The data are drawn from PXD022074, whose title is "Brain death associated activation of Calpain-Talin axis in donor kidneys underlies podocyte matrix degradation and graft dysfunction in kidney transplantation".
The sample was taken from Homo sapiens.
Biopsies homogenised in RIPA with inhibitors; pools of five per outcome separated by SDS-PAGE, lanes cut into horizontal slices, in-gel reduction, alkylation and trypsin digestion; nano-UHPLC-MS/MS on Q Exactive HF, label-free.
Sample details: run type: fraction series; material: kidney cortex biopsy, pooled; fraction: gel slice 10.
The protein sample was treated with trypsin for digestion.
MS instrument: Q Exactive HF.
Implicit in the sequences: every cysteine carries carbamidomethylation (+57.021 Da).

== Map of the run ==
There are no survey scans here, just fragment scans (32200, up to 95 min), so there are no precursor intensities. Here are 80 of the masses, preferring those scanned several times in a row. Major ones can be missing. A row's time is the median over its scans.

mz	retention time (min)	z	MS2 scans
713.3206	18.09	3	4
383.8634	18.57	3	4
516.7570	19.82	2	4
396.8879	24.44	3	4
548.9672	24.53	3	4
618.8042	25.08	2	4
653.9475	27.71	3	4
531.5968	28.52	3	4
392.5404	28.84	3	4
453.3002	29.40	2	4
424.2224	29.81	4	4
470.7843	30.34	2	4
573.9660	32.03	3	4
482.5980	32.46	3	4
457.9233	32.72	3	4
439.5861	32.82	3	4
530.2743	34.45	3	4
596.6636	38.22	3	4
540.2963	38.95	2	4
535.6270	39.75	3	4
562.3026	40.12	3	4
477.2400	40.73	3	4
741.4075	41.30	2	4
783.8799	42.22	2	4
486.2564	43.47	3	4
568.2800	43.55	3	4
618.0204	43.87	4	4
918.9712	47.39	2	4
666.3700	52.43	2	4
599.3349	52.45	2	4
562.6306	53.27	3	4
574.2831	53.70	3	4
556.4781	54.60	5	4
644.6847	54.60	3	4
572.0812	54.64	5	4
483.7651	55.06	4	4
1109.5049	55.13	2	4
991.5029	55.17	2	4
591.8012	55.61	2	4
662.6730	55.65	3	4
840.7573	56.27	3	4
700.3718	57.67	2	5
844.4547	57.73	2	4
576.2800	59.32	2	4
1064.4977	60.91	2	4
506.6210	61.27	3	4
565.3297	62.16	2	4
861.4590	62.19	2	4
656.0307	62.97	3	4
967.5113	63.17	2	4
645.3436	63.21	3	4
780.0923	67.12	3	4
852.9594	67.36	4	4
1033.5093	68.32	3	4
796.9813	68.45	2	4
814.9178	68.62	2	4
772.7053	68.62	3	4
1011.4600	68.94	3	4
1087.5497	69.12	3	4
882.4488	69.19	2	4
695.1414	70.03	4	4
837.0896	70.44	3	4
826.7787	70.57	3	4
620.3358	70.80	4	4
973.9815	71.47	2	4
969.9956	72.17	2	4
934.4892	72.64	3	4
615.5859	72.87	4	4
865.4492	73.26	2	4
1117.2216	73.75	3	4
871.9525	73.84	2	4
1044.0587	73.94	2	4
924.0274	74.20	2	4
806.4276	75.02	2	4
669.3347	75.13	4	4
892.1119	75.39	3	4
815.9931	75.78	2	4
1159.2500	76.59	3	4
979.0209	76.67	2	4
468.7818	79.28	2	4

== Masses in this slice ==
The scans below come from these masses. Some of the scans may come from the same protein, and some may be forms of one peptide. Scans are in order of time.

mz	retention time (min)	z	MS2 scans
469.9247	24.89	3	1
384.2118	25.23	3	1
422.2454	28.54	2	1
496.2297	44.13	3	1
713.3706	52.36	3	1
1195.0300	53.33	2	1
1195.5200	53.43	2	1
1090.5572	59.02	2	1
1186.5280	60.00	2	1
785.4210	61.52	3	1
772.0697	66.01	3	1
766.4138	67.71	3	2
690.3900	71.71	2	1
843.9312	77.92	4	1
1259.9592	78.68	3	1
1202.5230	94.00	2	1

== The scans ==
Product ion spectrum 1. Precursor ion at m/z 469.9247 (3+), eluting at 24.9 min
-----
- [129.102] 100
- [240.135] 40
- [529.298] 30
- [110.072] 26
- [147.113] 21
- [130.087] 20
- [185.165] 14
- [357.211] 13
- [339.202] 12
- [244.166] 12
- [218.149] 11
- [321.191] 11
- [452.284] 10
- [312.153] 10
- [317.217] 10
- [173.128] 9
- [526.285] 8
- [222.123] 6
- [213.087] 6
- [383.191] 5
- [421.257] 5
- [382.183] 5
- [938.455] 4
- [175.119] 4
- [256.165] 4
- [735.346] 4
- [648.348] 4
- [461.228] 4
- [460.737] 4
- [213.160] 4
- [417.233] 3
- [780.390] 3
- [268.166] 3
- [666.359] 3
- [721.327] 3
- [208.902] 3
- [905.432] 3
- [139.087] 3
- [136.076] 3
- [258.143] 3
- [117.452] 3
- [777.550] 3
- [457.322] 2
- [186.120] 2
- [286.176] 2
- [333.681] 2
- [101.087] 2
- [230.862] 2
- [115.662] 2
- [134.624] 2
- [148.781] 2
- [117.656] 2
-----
Peptide candidates:
1) EKVLGTNHPDVAK (prob. 99%)
Protein: Kinesin light chain 4 (KLC4, Q9NSK0)
Fragment matches: [(110.072, "imm H"), (129.102, "y1-H2O"), (130.087, "y1-NH3"), (147.113, "y1"), (185.165, "int(VL-CO)"), (213.087, "int(PD)"), (213.160, "int(VL)"), (218.149, "y2"), (240.135, "b2-H2O"), (258.143, "b2"), (312.153, "int(PDV)"), (317.217, "y3"), (333.681, "y6++"), (339.202, "b3-H2O"), (357.211, "b3"), (382.183, "y7-NH3++"), (383.191, "int(PDVA)"), (452.284, "b4-H2O"), (460.737, "y9-H2O++"), (461.228, "y9-NH3++"), (526.285, "y10++"), (529.298, "y5"), (648.348, "y6-H2O"), (666.359, "y6"), (780.390, "y7"), (938.455, "y9")]

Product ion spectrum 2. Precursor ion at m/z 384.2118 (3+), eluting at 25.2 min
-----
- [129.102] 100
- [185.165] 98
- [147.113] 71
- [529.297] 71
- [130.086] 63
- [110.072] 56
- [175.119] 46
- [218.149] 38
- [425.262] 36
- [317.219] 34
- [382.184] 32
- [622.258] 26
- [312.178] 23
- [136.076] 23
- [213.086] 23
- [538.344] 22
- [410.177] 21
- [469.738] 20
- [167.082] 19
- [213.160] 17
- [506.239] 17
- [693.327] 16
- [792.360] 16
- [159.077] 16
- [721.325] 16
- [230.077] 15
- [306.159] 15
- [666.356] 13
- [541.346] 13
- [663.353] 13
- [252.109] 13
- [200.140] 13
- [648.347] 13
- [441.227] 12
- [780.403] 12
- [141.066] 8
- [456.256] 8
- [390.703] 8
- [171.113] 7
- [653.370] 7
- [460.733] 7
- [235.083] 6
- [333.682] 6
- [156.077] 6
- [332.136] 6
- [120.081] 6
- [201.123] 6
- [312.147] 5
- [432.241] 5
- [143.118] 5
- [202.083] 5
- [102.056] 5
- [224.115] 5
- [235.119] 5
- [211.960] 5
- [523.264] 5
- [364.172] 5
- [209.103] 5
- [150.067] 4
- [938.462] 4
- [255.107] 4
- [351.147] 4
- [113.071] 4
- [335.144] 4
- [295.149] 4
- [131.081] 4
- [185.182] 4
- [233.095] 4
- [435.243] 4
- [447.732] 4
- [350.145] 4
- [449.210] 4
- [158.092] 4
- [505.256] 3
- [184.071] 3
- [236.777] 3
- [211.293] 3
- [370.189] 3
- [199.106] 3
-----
Against scan 1, this peptide measures about 257.14 Da lighter. The peaks in common include scan 1's y1, y2, y3, y5, y6, y6++, y7 and y9.
Peptide candidates:
1) VLGTNHPDVAK (prob. 99%)
Protein: Kinesin light chain 4 (KLC4, Q9NSK0)
Fragment matches: [(110.072, "imm H"), (129.102, "y1-H2O"), (130.086, "y1-NH3"), (131.081, "int(GT-CO)"), (141.066, "int(GT-H2O)"), (143.118, "int(LG-CO)"), (147.113, "y1"), (159.077, "int(GT)"), (171.113, "int(LG)"), (185.165, "a2"), (200.140, "y2-H2O"), (201.123, "y2-NH3"), (213.086, "int(PD)"), (213.160, "b2"), (218.149, "y2"), (224.115, "int(NH-CO)"), (235.119, "int(HP)"), (252.109, "int(NH)"), (317.219, "y3"), (333.682, "y6++"), (350.145, "int(HPD)"), (390.703, "y7++"), (410.177, "int(GTNH)"), (432.241, "y4"), (441.227, "y8++"), (460.733, "y9-H2O++"), (469.738, "y9++"), (529.297, "y5"), (648.347, "y6-H2O"), (666.356, "y6"), (780.403, "y7"), (938.462, "y9")]

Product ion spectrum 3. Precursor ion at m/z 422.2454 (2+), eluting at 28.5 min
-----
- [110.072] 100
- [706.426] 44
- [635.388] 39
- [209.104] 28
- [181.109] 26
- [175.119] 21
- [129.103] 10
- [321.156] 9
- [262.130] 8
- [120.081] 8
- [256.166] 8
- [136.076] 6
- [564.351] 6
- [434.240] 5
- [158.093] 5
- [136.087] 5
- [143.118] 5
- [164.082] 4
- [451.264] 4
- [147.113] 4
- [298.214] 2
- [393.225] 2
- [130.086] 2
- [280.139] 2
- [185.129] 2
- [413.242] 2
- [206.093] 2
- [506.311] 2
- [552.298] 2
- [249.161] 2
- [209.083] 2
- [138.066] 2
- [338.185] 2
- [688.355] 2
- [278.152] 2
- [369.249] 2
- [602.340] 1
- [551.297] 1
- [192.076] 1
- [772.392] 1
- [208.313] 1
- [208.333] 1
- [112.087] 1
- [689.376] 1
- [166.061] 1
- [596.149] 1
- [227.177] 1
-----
Peptide candidates:
1) HAALLYR (prob. 99%)
Protein: Peroxisomal acyl-coenzyme A oxidase 3 (ACOX3, O15254)
Fragment matches: [(110.072, "imm H"), (112.087, "imm R-NH3"), (136.076, "imm Y"), (158.093, "y1-NH3"), (175.119, "y1"), (181.109, "a2"), (185.129, "int(AL)"), (209.104, "b2"), (227.177, "int(LL)"), (256.166, "int(AAL)"), (262.130, "b3-H2O"), (280.139, "b3"), (298.214, "int(ALL)"), (321.156, "y2-NH3"), (338.185, "y2"), (369.249, "int(AALL)"), (393.225, "b4"), (413.242, "parent-H2O++"), (434.240, "y3-NH3"), (451.264, "y3"), (506.311, "b5"), (564.351, "y4"), (635.388, "y5"), (706.426, "y6")]

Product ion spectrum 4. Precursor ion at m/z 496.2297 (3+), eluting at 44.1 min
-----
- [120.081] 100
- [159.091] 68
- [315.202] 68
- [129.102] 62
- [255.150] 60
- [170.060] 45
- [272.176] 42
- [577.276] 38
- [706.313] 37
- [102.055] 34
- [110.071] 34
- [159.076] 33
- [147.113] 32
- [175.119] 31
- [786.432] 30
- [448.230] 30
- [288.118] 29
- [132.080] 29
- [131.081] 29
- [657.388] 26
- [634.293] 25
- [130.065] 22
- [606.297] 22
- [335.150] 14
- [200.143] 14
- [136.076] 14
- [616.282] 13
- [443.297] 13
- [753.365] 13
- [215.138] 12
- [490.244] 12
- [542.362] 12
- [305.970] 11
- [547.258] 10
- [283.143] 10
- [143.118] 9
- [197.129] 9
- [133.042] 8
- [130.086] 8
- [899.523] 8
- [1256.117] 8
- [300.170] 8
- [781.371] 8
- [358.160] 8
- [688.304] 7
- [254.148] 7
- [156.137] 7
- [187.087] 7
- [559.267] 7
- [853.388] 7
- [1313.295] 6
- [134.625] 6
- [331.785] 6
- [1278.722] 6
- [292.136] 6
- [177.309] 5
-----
Peptide candidates:
1) RGFEGSFEELCR (prob. 99%)
Protein: Long-chain-fatty-acid--CoA ligase 1 (ACSL1, P33121)
Fragment matches: [(102.055, "imm E"), (120.081, "imm F"), (133.042, "imm C(cam)"), (175.119, "y1"), (335.150, "y2"), (448.230, "y3"), (490.244, "b4"), (547.258, "b5"), (559.267, "y4-H2O"), (577.276, "y4"), (606.297, "a6"), (616.282, "b6-H2O"), (634.293, "b6"), (688.304, "y5-H2O"), (706.313, "y5"), (753.365, "a7"), (781.371, "b7"), (853.388, "y6")]

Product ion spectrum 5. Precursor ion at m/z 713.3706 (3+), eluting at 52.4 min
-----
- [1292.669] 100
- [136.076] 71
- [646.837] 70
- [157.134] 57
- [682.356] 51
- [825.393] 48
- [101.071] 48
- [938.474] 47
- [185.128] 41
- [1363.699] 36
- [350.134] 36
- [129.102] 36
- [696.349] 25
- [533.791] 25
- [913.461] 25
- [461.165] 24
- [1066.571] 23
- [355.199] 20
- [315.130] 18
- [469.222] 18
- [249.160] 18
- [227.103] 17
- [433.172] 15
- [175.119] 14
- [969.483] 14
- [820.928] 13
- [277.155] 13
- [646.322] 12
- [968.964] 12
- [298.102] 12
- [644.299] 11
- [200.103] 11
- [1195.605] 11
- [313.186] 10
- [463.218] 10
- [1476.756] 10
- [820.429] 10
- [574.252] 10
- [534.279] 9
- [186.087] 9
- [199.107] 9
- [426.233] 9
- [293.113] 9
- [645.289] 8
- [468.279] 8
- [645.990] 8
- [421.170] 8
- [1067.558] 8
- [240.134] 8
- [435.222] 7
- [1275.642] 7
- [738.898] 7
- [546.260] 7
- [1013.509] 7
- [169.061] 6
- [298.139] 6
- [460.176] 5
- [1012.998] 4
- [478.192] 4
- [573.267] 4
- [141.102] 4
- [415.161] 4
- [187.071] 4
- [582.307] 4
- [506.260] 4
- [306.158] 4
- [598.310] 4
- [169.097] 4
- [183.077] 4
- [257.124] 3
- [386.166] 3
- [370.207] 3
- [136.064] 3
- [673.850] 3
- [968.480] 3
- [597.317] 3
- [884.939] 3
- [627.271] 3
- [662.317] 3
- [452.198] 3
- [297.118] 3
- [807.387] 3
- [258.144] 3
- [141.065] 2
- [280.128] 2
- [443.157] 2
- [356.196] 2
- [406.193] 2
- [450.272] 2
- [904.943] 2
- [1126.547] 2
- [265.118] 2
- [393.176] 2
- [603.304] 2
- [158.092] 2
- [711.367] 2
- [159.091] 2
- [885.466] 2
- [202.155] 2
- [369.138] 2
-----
Peptide candidates:
1) LAQGEYIAPEKIENIYMR (prob. 99%)
Protein: Long-chain-fatty-acid--CoA ligase 1 (ACSL1, P33121)
Fragment matches: [(101.071, "imm Q"), (136.076, "imm Y"), (141.102, "int(AP-CO)"), (157.134, "a2"), (158.092, "y1-NH3"), (169.061, "int(GE-H2O)"), (169.097, "int(AP)"), (175.119, "y1"), (185.128, "b2"), (186.087, "int(QG)"), (187.071, "int(GE)"), (199.107, "int(PE-CO)"), (200.103, "int(AQ)"), (227.103, "int(PE)"), (240.134, "int(EK-H2O)"), (249.160, "int(YI-CO)"), (257.124, "int(AQG)"), (258.144, "int(EK)"), (265.118, "int(EY-CO)"), (277.155, "int(YI)"), (280.128, "int(APE-H2O)"), (293.113, "int(EY)"), (297.118, "int(QGE-H2O)"), (298.139, "int(APE)"), (306.158, "y2"), (313.186, "b3"), (315.130, "int(QGE)"), (350.134, "int(GEY)"), (355.199, "int(PEK)"), (370.207, "b4"), (386.166, "int(AQGE)"), (426.233, "int(APEK)"), (452.198, "y3-NH3"), (463.218, "int(GEYI)"), (468.279, "int(PEKI)"), (469.222, "y3"), (478.192, "int(QGEY)"), (533.791, "y8++"), (582.307, "y4"), (598.310, "y9++"), (644.299, "b6-H2O"), (645.289, "b6-NH3"), (646.837, "y10++"), (662.317, "b6"), (673.850, "y11-NH3++"), (682.356, "y11++"), (696.349, "y5"), (711.367, "int(PEKIEN)"), (738.898, "y12++"), (807.387, "y6-H2O"), (820.429, "y13++"), (820.928, "y13++ isotope"), (825.393, "y6"), (904.943, "y15-NH3++"), (913.461, "y15++"), (938.474, "y7"), (968.480, "y16-H2O++"), (1012.998, "y17++"), (1066.571, "y8"), (1195.605, "y9"), (1275.642, "y10-NH3"), (1292.669, "y10"), (1363.699, "y11")]

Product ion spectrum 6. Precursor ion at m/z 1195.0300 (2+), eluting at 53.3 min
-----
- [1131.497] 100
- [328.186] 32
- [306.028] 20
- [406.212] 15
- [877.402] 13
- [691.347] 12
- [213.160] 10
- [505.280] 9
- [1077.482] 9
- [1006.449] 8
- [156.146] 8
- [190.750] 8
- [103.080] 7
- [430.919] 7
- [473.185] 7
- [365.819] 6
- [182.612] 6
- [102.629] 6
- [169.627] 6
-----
Peptide candidates:
1) LVDVEEM[Oxidation]NYMAAEGEGEVCVK with an M+1 precursor (prob. 50%)
2) LVDVEEMNYM[Oxidation]AAEGEGEVCVK with an M+1 precursor (prob. 40%)
Protein: Long-chain-fatty-acid--CoA ligase 1 (ACSL1, P33121)
Fragment matches under the best match: [(213.160, "b2"), (328.186, "b3"), (406.212, "y3"), (473.185, "int(DVEE)"), (505.280, "y4"), (691.347, "y6"), (877.402, "y8"), (1006.449, "y9"), (1077.482, "y10"), (1131.497, "y11-NH3")]

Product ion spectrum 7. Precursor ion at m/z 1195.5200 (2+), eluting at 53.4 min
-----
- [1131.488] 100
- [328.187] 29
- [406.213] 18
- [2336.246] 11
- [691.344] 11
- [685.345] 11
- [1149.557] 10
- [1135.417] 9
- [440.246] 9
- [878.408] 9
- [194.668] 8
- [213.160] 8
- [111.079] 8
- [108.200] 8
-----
Peptide candidates:
1) LVDVEEMNYM[Oxidation]AAEGEGEVCVK with an M+2 precursor (prob. 35%)
2) LVDVEEM[Oxidation]N[Deamidated]YMAAEGEGEVCVK with an M+1 precursor (prob. 30%)
3) LVDVEEM[Oxidation]NYMAAEGEGEVCVK with an M+2 precursor (prob. 20%)
Protein: Long-chain-fatty-acid--CoA ligase 1 (ACSL1, P33121)
Fragment matches under the best match: [(213.160, "b2"), (328.187, "b3"), (406.213, "y3"), (685.345, "b6"), (691.344, "y6"), (1131.488, "y11-NH3")]

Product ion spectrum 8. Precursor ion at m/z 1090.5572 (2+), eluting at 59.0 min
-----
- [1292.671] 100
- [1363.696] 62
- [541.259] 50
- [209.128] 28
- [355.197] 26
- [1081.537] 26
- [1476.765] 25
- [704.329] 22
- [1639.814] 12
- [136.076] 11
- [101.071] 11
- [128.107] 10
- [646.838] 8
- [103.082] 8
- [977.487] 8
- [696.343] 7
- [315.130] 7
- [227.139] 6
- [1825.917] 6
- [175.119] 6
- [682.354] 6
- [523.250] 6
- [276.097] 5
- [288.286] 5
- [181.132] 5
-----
Peptide candidates:
1) [Acetyl]-LAQGEYIAPEKIENIYMR (prob. 40%)
Protein: Long-chain-fatty-acid--CoA ligase 1 (ACSL1, P33121), if the peptide is right
Fragment matches: [(101.071, "imm Q"), (128.107, "a1"), (136.076, "imm Y"), (175.119, "y1"), (209.128, "b2-H2O"), (227.139, "b2"), (315.130, "int(QGE)"), (355.197, "b3"), (523.250, "b5-H2O"), (541.259, "b5"), (646.838, "y10++"), (682.354, "y11++"), (696.343, "y5"), (704.329, "b6"), (977.487, "y16++"), (1081.537, "parent-H2O++"), (1292.671, "y10"), (1363.696, "y11"), (1476.765, "y12"), (1825.917, "y15")]

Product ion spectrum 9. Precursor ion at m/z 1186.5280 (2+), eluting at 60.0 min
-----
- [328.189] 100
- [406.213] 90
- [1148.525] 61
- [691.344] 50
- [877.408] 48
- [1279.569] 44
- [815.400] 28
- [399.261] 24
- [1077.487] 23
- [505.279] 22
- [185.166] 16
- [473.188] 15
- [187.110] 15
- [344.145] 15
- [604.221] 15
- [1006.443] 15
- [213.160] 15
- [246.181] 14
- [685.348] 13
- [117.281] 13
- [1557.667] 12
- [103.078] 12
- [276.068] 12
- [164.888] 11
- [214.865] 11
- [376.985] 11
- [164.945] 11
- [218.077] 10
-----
Peptide candidates:
1) LVDVEEMNYMAAEGEGEVCVK (prob. 99%)
Protein: Long-chain-fatty-acid--CoA ligase 1 (ACSL1, P33121)
Fragment matches: [(185.166, "a2"), (213.160, "b2"), (246.181, "y2"), (328.189, "b3"), (344.145, "int(DVE)"), (406.213, "y3"), (473.188, "int(DVEE)"), (505.279, "y4"), (685.348, "b6"), (691.344, "y6"), (877.408, "y8"), (1006.443, "y9"), (1077.487, "y10"), (1148.525, "y11"), (1279.569, "y12")]

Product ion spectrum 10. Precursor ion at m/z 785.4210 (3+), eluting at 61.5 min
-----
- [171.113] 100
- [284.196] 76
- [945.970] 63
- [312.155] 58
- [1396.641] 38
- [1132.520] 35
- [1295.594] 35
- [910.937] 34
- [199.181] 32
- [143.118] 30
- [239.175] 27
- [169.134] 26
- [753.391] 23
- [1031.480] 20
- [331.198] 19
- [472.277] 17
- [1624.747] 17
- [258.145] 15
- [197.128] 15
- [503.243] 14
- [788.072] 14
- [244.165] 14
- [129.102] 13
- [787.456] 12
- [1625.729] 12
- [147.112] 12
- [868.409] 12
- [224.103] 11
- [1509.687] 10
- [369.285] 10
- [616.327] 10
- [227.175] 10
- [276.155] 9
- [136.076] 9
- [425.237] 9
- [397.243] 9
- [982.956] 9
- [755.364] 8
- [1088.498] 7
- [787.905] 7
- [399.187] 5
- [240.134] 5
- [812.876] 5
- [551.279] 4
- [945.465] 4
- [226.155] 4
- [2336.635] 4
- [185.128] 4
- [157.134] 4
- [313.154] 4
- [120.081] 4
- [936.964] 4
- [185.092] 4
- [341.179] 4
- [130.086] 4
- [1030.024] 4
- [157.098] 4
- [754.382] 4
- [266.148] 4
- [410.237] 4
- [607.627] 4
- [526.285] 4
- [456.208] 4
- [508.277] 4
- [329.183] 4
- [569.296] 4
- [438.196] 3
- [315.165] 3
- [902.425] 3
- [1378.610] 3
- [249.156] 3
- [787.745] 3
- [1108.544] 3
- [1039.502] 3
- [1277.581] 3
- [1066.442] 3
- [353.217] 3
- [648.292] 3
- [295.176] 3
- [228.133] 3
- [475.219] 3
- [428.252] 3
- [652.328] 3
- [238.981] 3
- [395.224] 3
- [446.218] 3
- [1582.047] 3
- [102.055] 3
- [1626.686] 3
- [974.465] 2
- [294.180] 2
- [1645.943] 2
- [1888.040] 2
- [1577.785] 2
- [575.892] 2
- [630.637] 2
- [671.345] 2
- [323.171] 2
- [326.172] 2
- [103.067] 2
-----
Peptide candidates: none found

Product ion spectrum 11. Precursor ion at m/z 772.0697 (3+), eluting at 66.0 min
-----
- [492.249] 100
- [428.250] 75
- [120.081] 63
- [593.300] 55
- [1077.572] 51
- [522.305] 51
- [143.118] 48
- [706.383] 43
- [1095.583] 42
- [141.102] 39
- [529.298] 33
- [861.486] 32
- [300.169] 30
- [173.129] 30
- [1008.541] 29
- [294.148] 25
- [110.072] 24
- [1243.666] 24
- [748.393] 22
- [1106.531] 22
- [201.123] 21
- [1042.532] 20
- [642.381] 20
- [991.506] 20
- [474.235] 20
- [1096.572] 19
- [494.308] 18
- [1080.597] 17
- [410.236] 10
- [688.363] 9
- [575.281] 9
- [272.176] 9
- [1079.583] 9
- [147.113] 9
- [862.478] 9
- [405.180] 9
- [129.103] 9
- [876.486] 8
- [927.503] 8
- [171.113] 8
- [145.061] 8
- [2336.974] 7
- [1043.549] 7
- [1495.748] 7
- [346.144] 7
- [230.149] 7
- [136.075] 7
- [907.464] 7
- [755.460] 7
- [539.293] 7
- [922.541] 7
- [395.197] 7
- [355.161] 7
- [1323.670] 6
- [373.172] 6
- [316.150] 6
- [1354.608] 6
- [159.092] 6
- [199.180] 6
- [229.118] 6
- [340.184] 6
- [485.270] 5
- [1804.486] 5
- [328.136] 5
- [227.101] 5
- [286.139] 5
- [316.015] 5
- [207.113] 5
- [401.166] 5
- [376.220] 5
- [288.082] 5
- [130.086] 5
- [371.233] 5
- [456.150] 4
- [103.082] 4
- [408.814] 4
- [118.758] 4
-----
Peptide candidates:
1) GITLHPELFSIDN[Deamidated]GLLTPTM[Oxidation]K (prob. 99%)
Protein: Long-chain-fatty-acid--CoA ligase 1 (ACSL1, P33121)
Fragment matches: [(110.072, "imm H"), (120.081, "imm F"), (129.103, "y1-H2O"), (130.086, "y1-NH3"), (143.118, "a2"), (147.113, "y1"), (171.113, "b2"), (173.129, "int(SI-CO)"), (201.123, "int(SI)"), (227.101, "int(PE)"), (229.118, "int(ID)"), (230.149, "y2-CH4SO"), (286.139, "int(N[Deamidated]GL)"), (288.082, "int(DN[Deamidated]G)"), (294.148, "y2"), (316.150, "int(SID)"), (328.136, "int(PTM[Oxidation]-H2O)"), (340.184, "int(PEL)"), (346.144, "int(PTM[Oxidation])"), (395.197, "y3"), (401.166, "int(IDN[Deamidated]G)"), (410.236, "y7++"), (428.250, "y4-CH4SO"), (474.235, "y4-H2O"), (492.249, "y4"), (494.308, "a5"), (522.305, "b5"), (529.298, "y5-CH4SO"), (539.293, "b10-H2O++"), (575.281, "y5-H2O"), (593.300, "y5"), (642.381, "y6-CH4SO"), (688.363, "y6-H2O"), (706.383, "y6"), (748.393, "b7"), (861.486, "b8"), (876.486, "y8"), (991.506, "y9"), (1008.541, "b9"), (1077.572, "b10-H2O"), (1095.583, "b10"), (1106.531, "y10"), (1495.748, "b14")]

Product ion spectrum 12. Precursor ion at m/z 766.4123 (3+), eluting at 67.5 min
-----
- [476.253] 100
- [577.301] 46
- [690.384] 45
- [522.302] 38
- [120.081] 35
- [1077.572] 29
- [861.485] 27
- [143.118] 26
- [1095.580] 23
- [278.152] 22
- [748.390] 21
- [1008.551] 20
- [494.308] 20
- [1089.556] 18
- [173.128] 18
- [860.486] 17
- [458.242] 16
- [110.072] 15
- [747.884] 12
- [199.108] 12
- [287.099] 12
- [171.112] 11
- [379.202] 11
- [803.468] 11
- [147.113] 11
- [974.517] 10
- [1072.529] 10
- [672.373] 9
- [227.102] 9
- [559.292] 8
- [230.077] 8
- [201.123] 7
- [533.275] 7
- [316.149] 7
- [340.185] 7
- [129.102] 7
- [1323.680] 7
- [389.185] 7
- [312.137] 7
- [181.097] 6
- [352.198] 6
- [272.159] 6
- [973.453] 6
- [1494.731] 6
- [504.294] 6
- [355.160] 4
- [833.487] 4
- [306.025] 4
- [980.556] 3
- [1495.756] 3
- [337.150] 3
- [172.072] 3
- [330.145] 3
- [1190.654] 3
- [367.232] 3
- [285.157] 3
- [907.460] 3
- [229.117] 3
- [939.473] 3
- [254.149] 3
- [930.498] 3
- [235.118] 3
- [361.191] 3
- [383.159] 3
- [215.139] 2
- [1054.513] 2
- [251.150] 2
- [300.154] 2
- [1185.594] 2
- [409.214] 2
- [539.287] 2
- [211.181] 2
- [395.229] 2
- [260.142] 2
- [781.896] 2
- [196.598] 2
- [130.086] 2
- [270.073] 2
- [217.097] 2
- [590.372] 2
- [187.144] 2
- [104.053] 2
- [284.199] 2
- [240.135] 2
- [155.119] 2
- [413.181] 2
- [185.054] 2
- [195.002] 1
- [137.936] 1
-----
Relative to scan 11, the neutral mass is about 16.97 Da lighter. Shared peaks include scan 11's b2, b5, b7, b8, b9, b10 and y1. Shifted by that mass: scan 11's y10 to 1089.556.
Peptide candidates:
1) GITLHPELFSIDNGLLTPTMK (prob. 99%)
Protein: Long-chain-fatty-acid--CoA ligase 1 (ACSL1, P33121)
Fragment matches: [(104.053, "imm M"), (110.072, "imm H"), (120.081, "imm F"), (129.102, "y1-H2O"), (130.086, "y1-NH3"), (143.118, "a2"), (147.113, "y1"), (171.112, "b2"), (172.072, "int(NG)"), (173.128, "int(SI-CO)"), (181.097, "y3-H2O++"), (187.144, "int(IT-CO)"), (199.108, "int(TP)"), (201.123, "int(SI)"), (215.139, "int(IT)"), (227.102, "int(PE)"), (229.117, "int(ID)"), (230.077, "int(DN)"), (235.118, "int(HP)"), (251.150, "int(LH)"), (254.149, "b3-H2O"), (260.142, "y2-H2O"), (272.159, "b3"), (278.152, "y2"), (284.199, "int(GLL)"), (285.157, "int(NGL)"), (287.099, "int(DNG)"), (300.154, "int(TPT)"), (312.137, "int(PTM-H2O)"), (316.149, "int(SID)"), (330.145, "int(PTM)"), (340.185, "int(PEL)"), (352.198, "int(TLH)"), (361.191, "y3-H2O"), (367.232, "b4-H2O"), (379.202, "y3"), (458.242, "y4-H2O"), (476.253, "y4"), (494.308, "a5"), (504.294, "b5-H2O"), (522.302, "b5"), (539.287, "b10-H2O++"), (559.292, "y5-H2O"), (577.301, "y5"), (672.373, "y6-H2O"), (690.384, "y6"), (747.884, "b14++"), (748.390, "b7"), (803.468, "y7"), (833.487, "a8"), (860.486, "y8"), (861.485, "b8"), (980.556, "a9"), (1008.551, "b9"), (1072.529, "y10-NH3"), (1077.572, "b10-H2O"), (1089.556, "y10"), (1095.580, "b10"), (1190.654, "b11-H2O"), (1323.680, "b12")]

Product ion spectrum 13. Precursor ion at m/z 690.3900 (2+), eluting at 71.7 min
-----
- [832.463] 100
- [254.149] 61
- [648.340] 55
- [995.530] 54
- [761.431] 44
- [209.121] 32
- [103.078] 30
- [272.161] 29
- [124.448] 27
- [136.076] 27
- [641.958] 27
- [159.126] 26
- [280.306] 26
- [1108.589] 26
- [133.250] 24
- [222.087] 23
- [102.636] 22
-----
Peptide candidates:
1) LSALYALWSLSR (prob. 90%)
Protein: Peroxisomal acyl-coenzyme A oxidase 3 (ACOX3, O15254)
Fragment matches: [(136.076, "imm Y"), (254.149, "b3-H2O"), (272.161, "b3"), (648.340, "y5"), (761.431, "y6"), (832.463, "y7"), (995.530, "y8")]

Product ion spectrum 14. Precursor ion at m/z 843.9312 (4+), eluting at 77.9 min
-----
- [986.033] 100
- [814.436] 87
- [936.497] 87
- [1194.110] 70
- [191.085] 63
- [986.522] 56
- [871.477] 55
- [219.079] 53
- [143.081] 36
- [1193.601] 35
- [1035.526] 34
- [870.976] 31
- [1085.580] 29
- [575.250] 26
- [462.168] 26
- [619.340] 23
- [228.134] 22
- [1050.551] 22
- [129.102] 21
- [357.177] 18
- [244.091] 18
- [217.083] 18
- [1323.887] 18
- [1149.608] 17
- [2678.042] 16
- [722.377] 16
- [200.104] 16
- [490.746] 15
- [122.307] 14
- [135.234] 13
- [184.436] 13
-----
Peptide candidates:
1) SMENIELGLSEAQVMLALASHLSTVESEKQK (prob. 90%)
Protein: Kinesin light chain 4 (KLC4, Q9NSK0)
Fragment matches: [(129.102, "y1-H2O"), (191.085, "a2"), (200.104, "int(AQ)"), (217.083, "int(SE)"), (219.079, "b2"), (228.134, "int(NI)"), (244.091, "int(EN)"), (357.177, "int(ENI)"), (462.168, "b4"), (575.250, "b5"), (619.340, "y5"), (722.377, "y13++"), (814.436, "y15++"), (870.976, "y16++"), (871.477, "y16++ isotope"), (936.497, "y17++"), (986.033, "y18++"), (1035.526, "y9"), (1085.580, "y20++")]

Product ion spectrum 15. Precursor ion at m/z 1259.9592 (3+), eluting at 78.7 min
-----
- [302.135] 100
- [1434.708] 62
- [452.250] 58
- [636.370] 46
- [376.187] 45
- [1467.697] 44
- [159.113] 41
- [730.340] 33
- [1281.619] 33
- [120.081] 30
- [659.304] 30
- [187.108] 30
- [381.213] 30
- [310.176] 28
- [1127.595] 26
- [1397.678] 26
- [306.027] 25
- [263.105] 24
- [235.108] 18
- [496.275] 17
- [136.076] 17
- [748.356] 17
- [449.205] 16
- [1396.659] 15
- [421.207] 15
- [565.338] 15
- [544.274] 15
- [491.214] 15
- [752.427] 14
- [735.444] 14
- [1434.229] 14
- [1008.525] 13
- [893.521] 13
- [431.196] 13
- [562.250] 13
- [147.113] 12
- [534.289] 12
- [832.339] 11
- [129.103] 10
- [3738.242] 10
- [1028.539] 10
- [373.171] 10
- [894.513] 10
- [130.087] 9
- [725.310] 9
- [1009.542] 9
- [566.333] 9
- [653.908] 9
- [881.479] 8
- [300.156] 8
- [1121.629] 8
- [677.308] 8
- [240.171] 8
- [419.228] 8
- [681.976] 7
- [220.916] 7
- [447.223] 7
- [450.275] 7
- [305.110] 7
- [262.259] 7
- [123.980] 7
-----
Peptide candidates:
1) SVDFLDAYPGILDQKFEVSSVADCLDSAVALAAYK (prob. 99%)
Protein: Peroxisomal acyl-coenzyme A oxidase 3 (ACOX3, O15254)
Fragment matches: [(120.081, "imm F"), (129.103, "y1-H2O"), (130.087, "y1-NH3"), (136.076, "imm Y"), (147.113, "y1"), (159.113, "a2"), (187.108, "b2"), (235.108, "int(AY)"), (263.105, "int(DF)"), (300.156, "int(LDA)"), (302.135, "b3"), (310.176, "y2"), (373.171, "int(SVAD)"), (376.187, "int(DFL)"), (381.213, "y3"), (419.228, "int(LAAY)"), (421.207, "a4"), (431.196, "b4-H2O"), (447.223, "int(FLDA)"), (449.205, "b4"), (452.250, "y4"), (491.214, "int(DFLD)"), (496.275, "int(PGILD)"), (544.274, "b5-H2O"), (565.338, "y5"), (636.370, "y6"), (659.304, "b6-H2O"), (677.308, "b6"), (730.340, "b7-H2O"), (735.444, "y7"), (748.356, "b7"), (893.521, "y9"), (1008.525, "y10"), (1121.629, "y11"), (1396.659, "y13"), (1434.229, "y27++"), (1467.697, "y14")]

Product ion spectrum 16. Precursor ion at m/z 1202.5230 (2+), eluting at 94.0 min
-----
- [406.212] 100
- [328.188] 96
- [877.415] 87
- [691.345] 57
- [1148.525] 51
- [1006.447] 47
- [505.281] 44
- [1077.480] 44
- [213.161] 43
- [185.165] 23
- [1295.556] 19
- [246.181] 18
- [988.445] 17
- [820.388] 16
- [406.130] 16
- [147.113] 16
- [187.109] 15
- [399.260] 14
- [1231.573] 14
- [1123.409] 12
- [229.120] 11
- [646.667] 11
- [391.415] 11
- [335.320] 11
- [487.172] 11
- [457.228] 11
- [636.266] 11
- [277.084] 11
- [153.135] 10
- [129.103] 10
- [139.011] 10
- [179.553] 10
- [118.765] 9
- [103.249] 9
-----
Compared with scan 9, the neutral mass is about 31.99 Da heavier. Shared peaks include that scan's y2, y3, y4, y6, y8, y9, y10 and y11.
Peptide candidates:
1) LVDVEEM[Oxidation]NYM[Oxidation]AAEGEGEVCVK (prob. 99%)
Protein: Long-chain-fatty-acid--CoA ligase 1 (ACSL1, P33121)
Fragment matches: [(129.103, "y1-H2O"), (147.113, "y1"), (185.165, "a2"), (213.161, "b2"), (229.120, "int(VE)"), (246.181, "y2"), (277.084, "int(EM[Oxidation])"), (328.188, "b3"), (406.130, "int(EEM[Oxidation])"), (406.212, "y3"), (505.281, "y4"), (691.345, "y6"), (820.388, "y7"), (877.415, "y8"), (988.445, "y9-H2O"), (1006.447, "y9"), (1077.480, "y10"), (1148.525, "y11"), (1295.556, "y12")]

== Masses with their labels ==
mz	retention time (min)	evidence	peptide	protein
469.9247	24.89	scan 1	EKVLGTNHPDVAK	KLC4
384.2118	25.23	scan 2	VLGTNHPDVAK	KLC4
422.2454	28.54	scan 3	HAALLYR	ACOX3
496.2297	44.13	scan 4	RGFEGSFEELCR	ACSL1
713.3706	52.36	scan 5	LAQGEYIAPEKIENIYMR	ACSL1
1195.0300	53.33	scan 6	LVDVEEM[Oxidation]NYMAAEGEGEVCVK with an M+1 precursor (site uncertain)	ACSL1
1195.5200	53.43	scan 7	LVDVEEMNYM[Oxidation]AAEGEGEVCVK with an M+2 precursor (modification uncertain)	ACSL1
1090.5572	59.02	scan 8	[Acetyl]-LAQGEYIAPEKIENIYMR (only a guess)	ACSL1, if the peptide is right
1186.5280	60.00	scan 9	LVDVEEMNYMAAEGEGEVCVK	ACSL1
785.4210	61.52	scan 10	no label	-
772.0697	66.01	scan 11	GITLHPELFSIDN[Deamidated]GLLTPTM[Oxidation]K	ACSL1
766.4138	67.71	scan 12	GITLHPELFSIDNGLLTPTMK	ACSL1
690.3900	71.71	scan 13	LSALYALWSLSR	ACOX3
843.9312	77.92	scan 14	SMENIELGLSEAQVMLALASHLSTVESEKQK	KLC4
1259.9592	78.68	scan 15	SVDFLDAYPGILDQKFEVSSVADCLDSAVALAAYK	ACOX3
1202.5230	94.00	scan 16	LVDVEEM[Oxidation]NYM[Oxidation]AAEGEGEVCVK	ACSL1

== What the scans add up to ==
- Scans 1, 2 and 14: 3 peptides of Kinesin light chain 4 (KLC4, Q9NSK0). These scans cover residues 74-104 and 326-338 of its 619 residues.
- Scans 3, 13 and 15: 3 peptides of Peroxisomal acyl-coenzyme A oxidase 3 (ACOX3, O15254). These scans cover residues 485-519 and 591-609 of its 700 residues.
- Scans 4, 5, 6, 7, 9, 11, 12 and 16: 4 peptides of Long-chain-fatty-acid--CoA ligase 1 (ACSL1, P33121). These scans cover residues 491-511, 562-579, 615-626 and 655-675 of its 698 residues. Scan 8 may belong here too.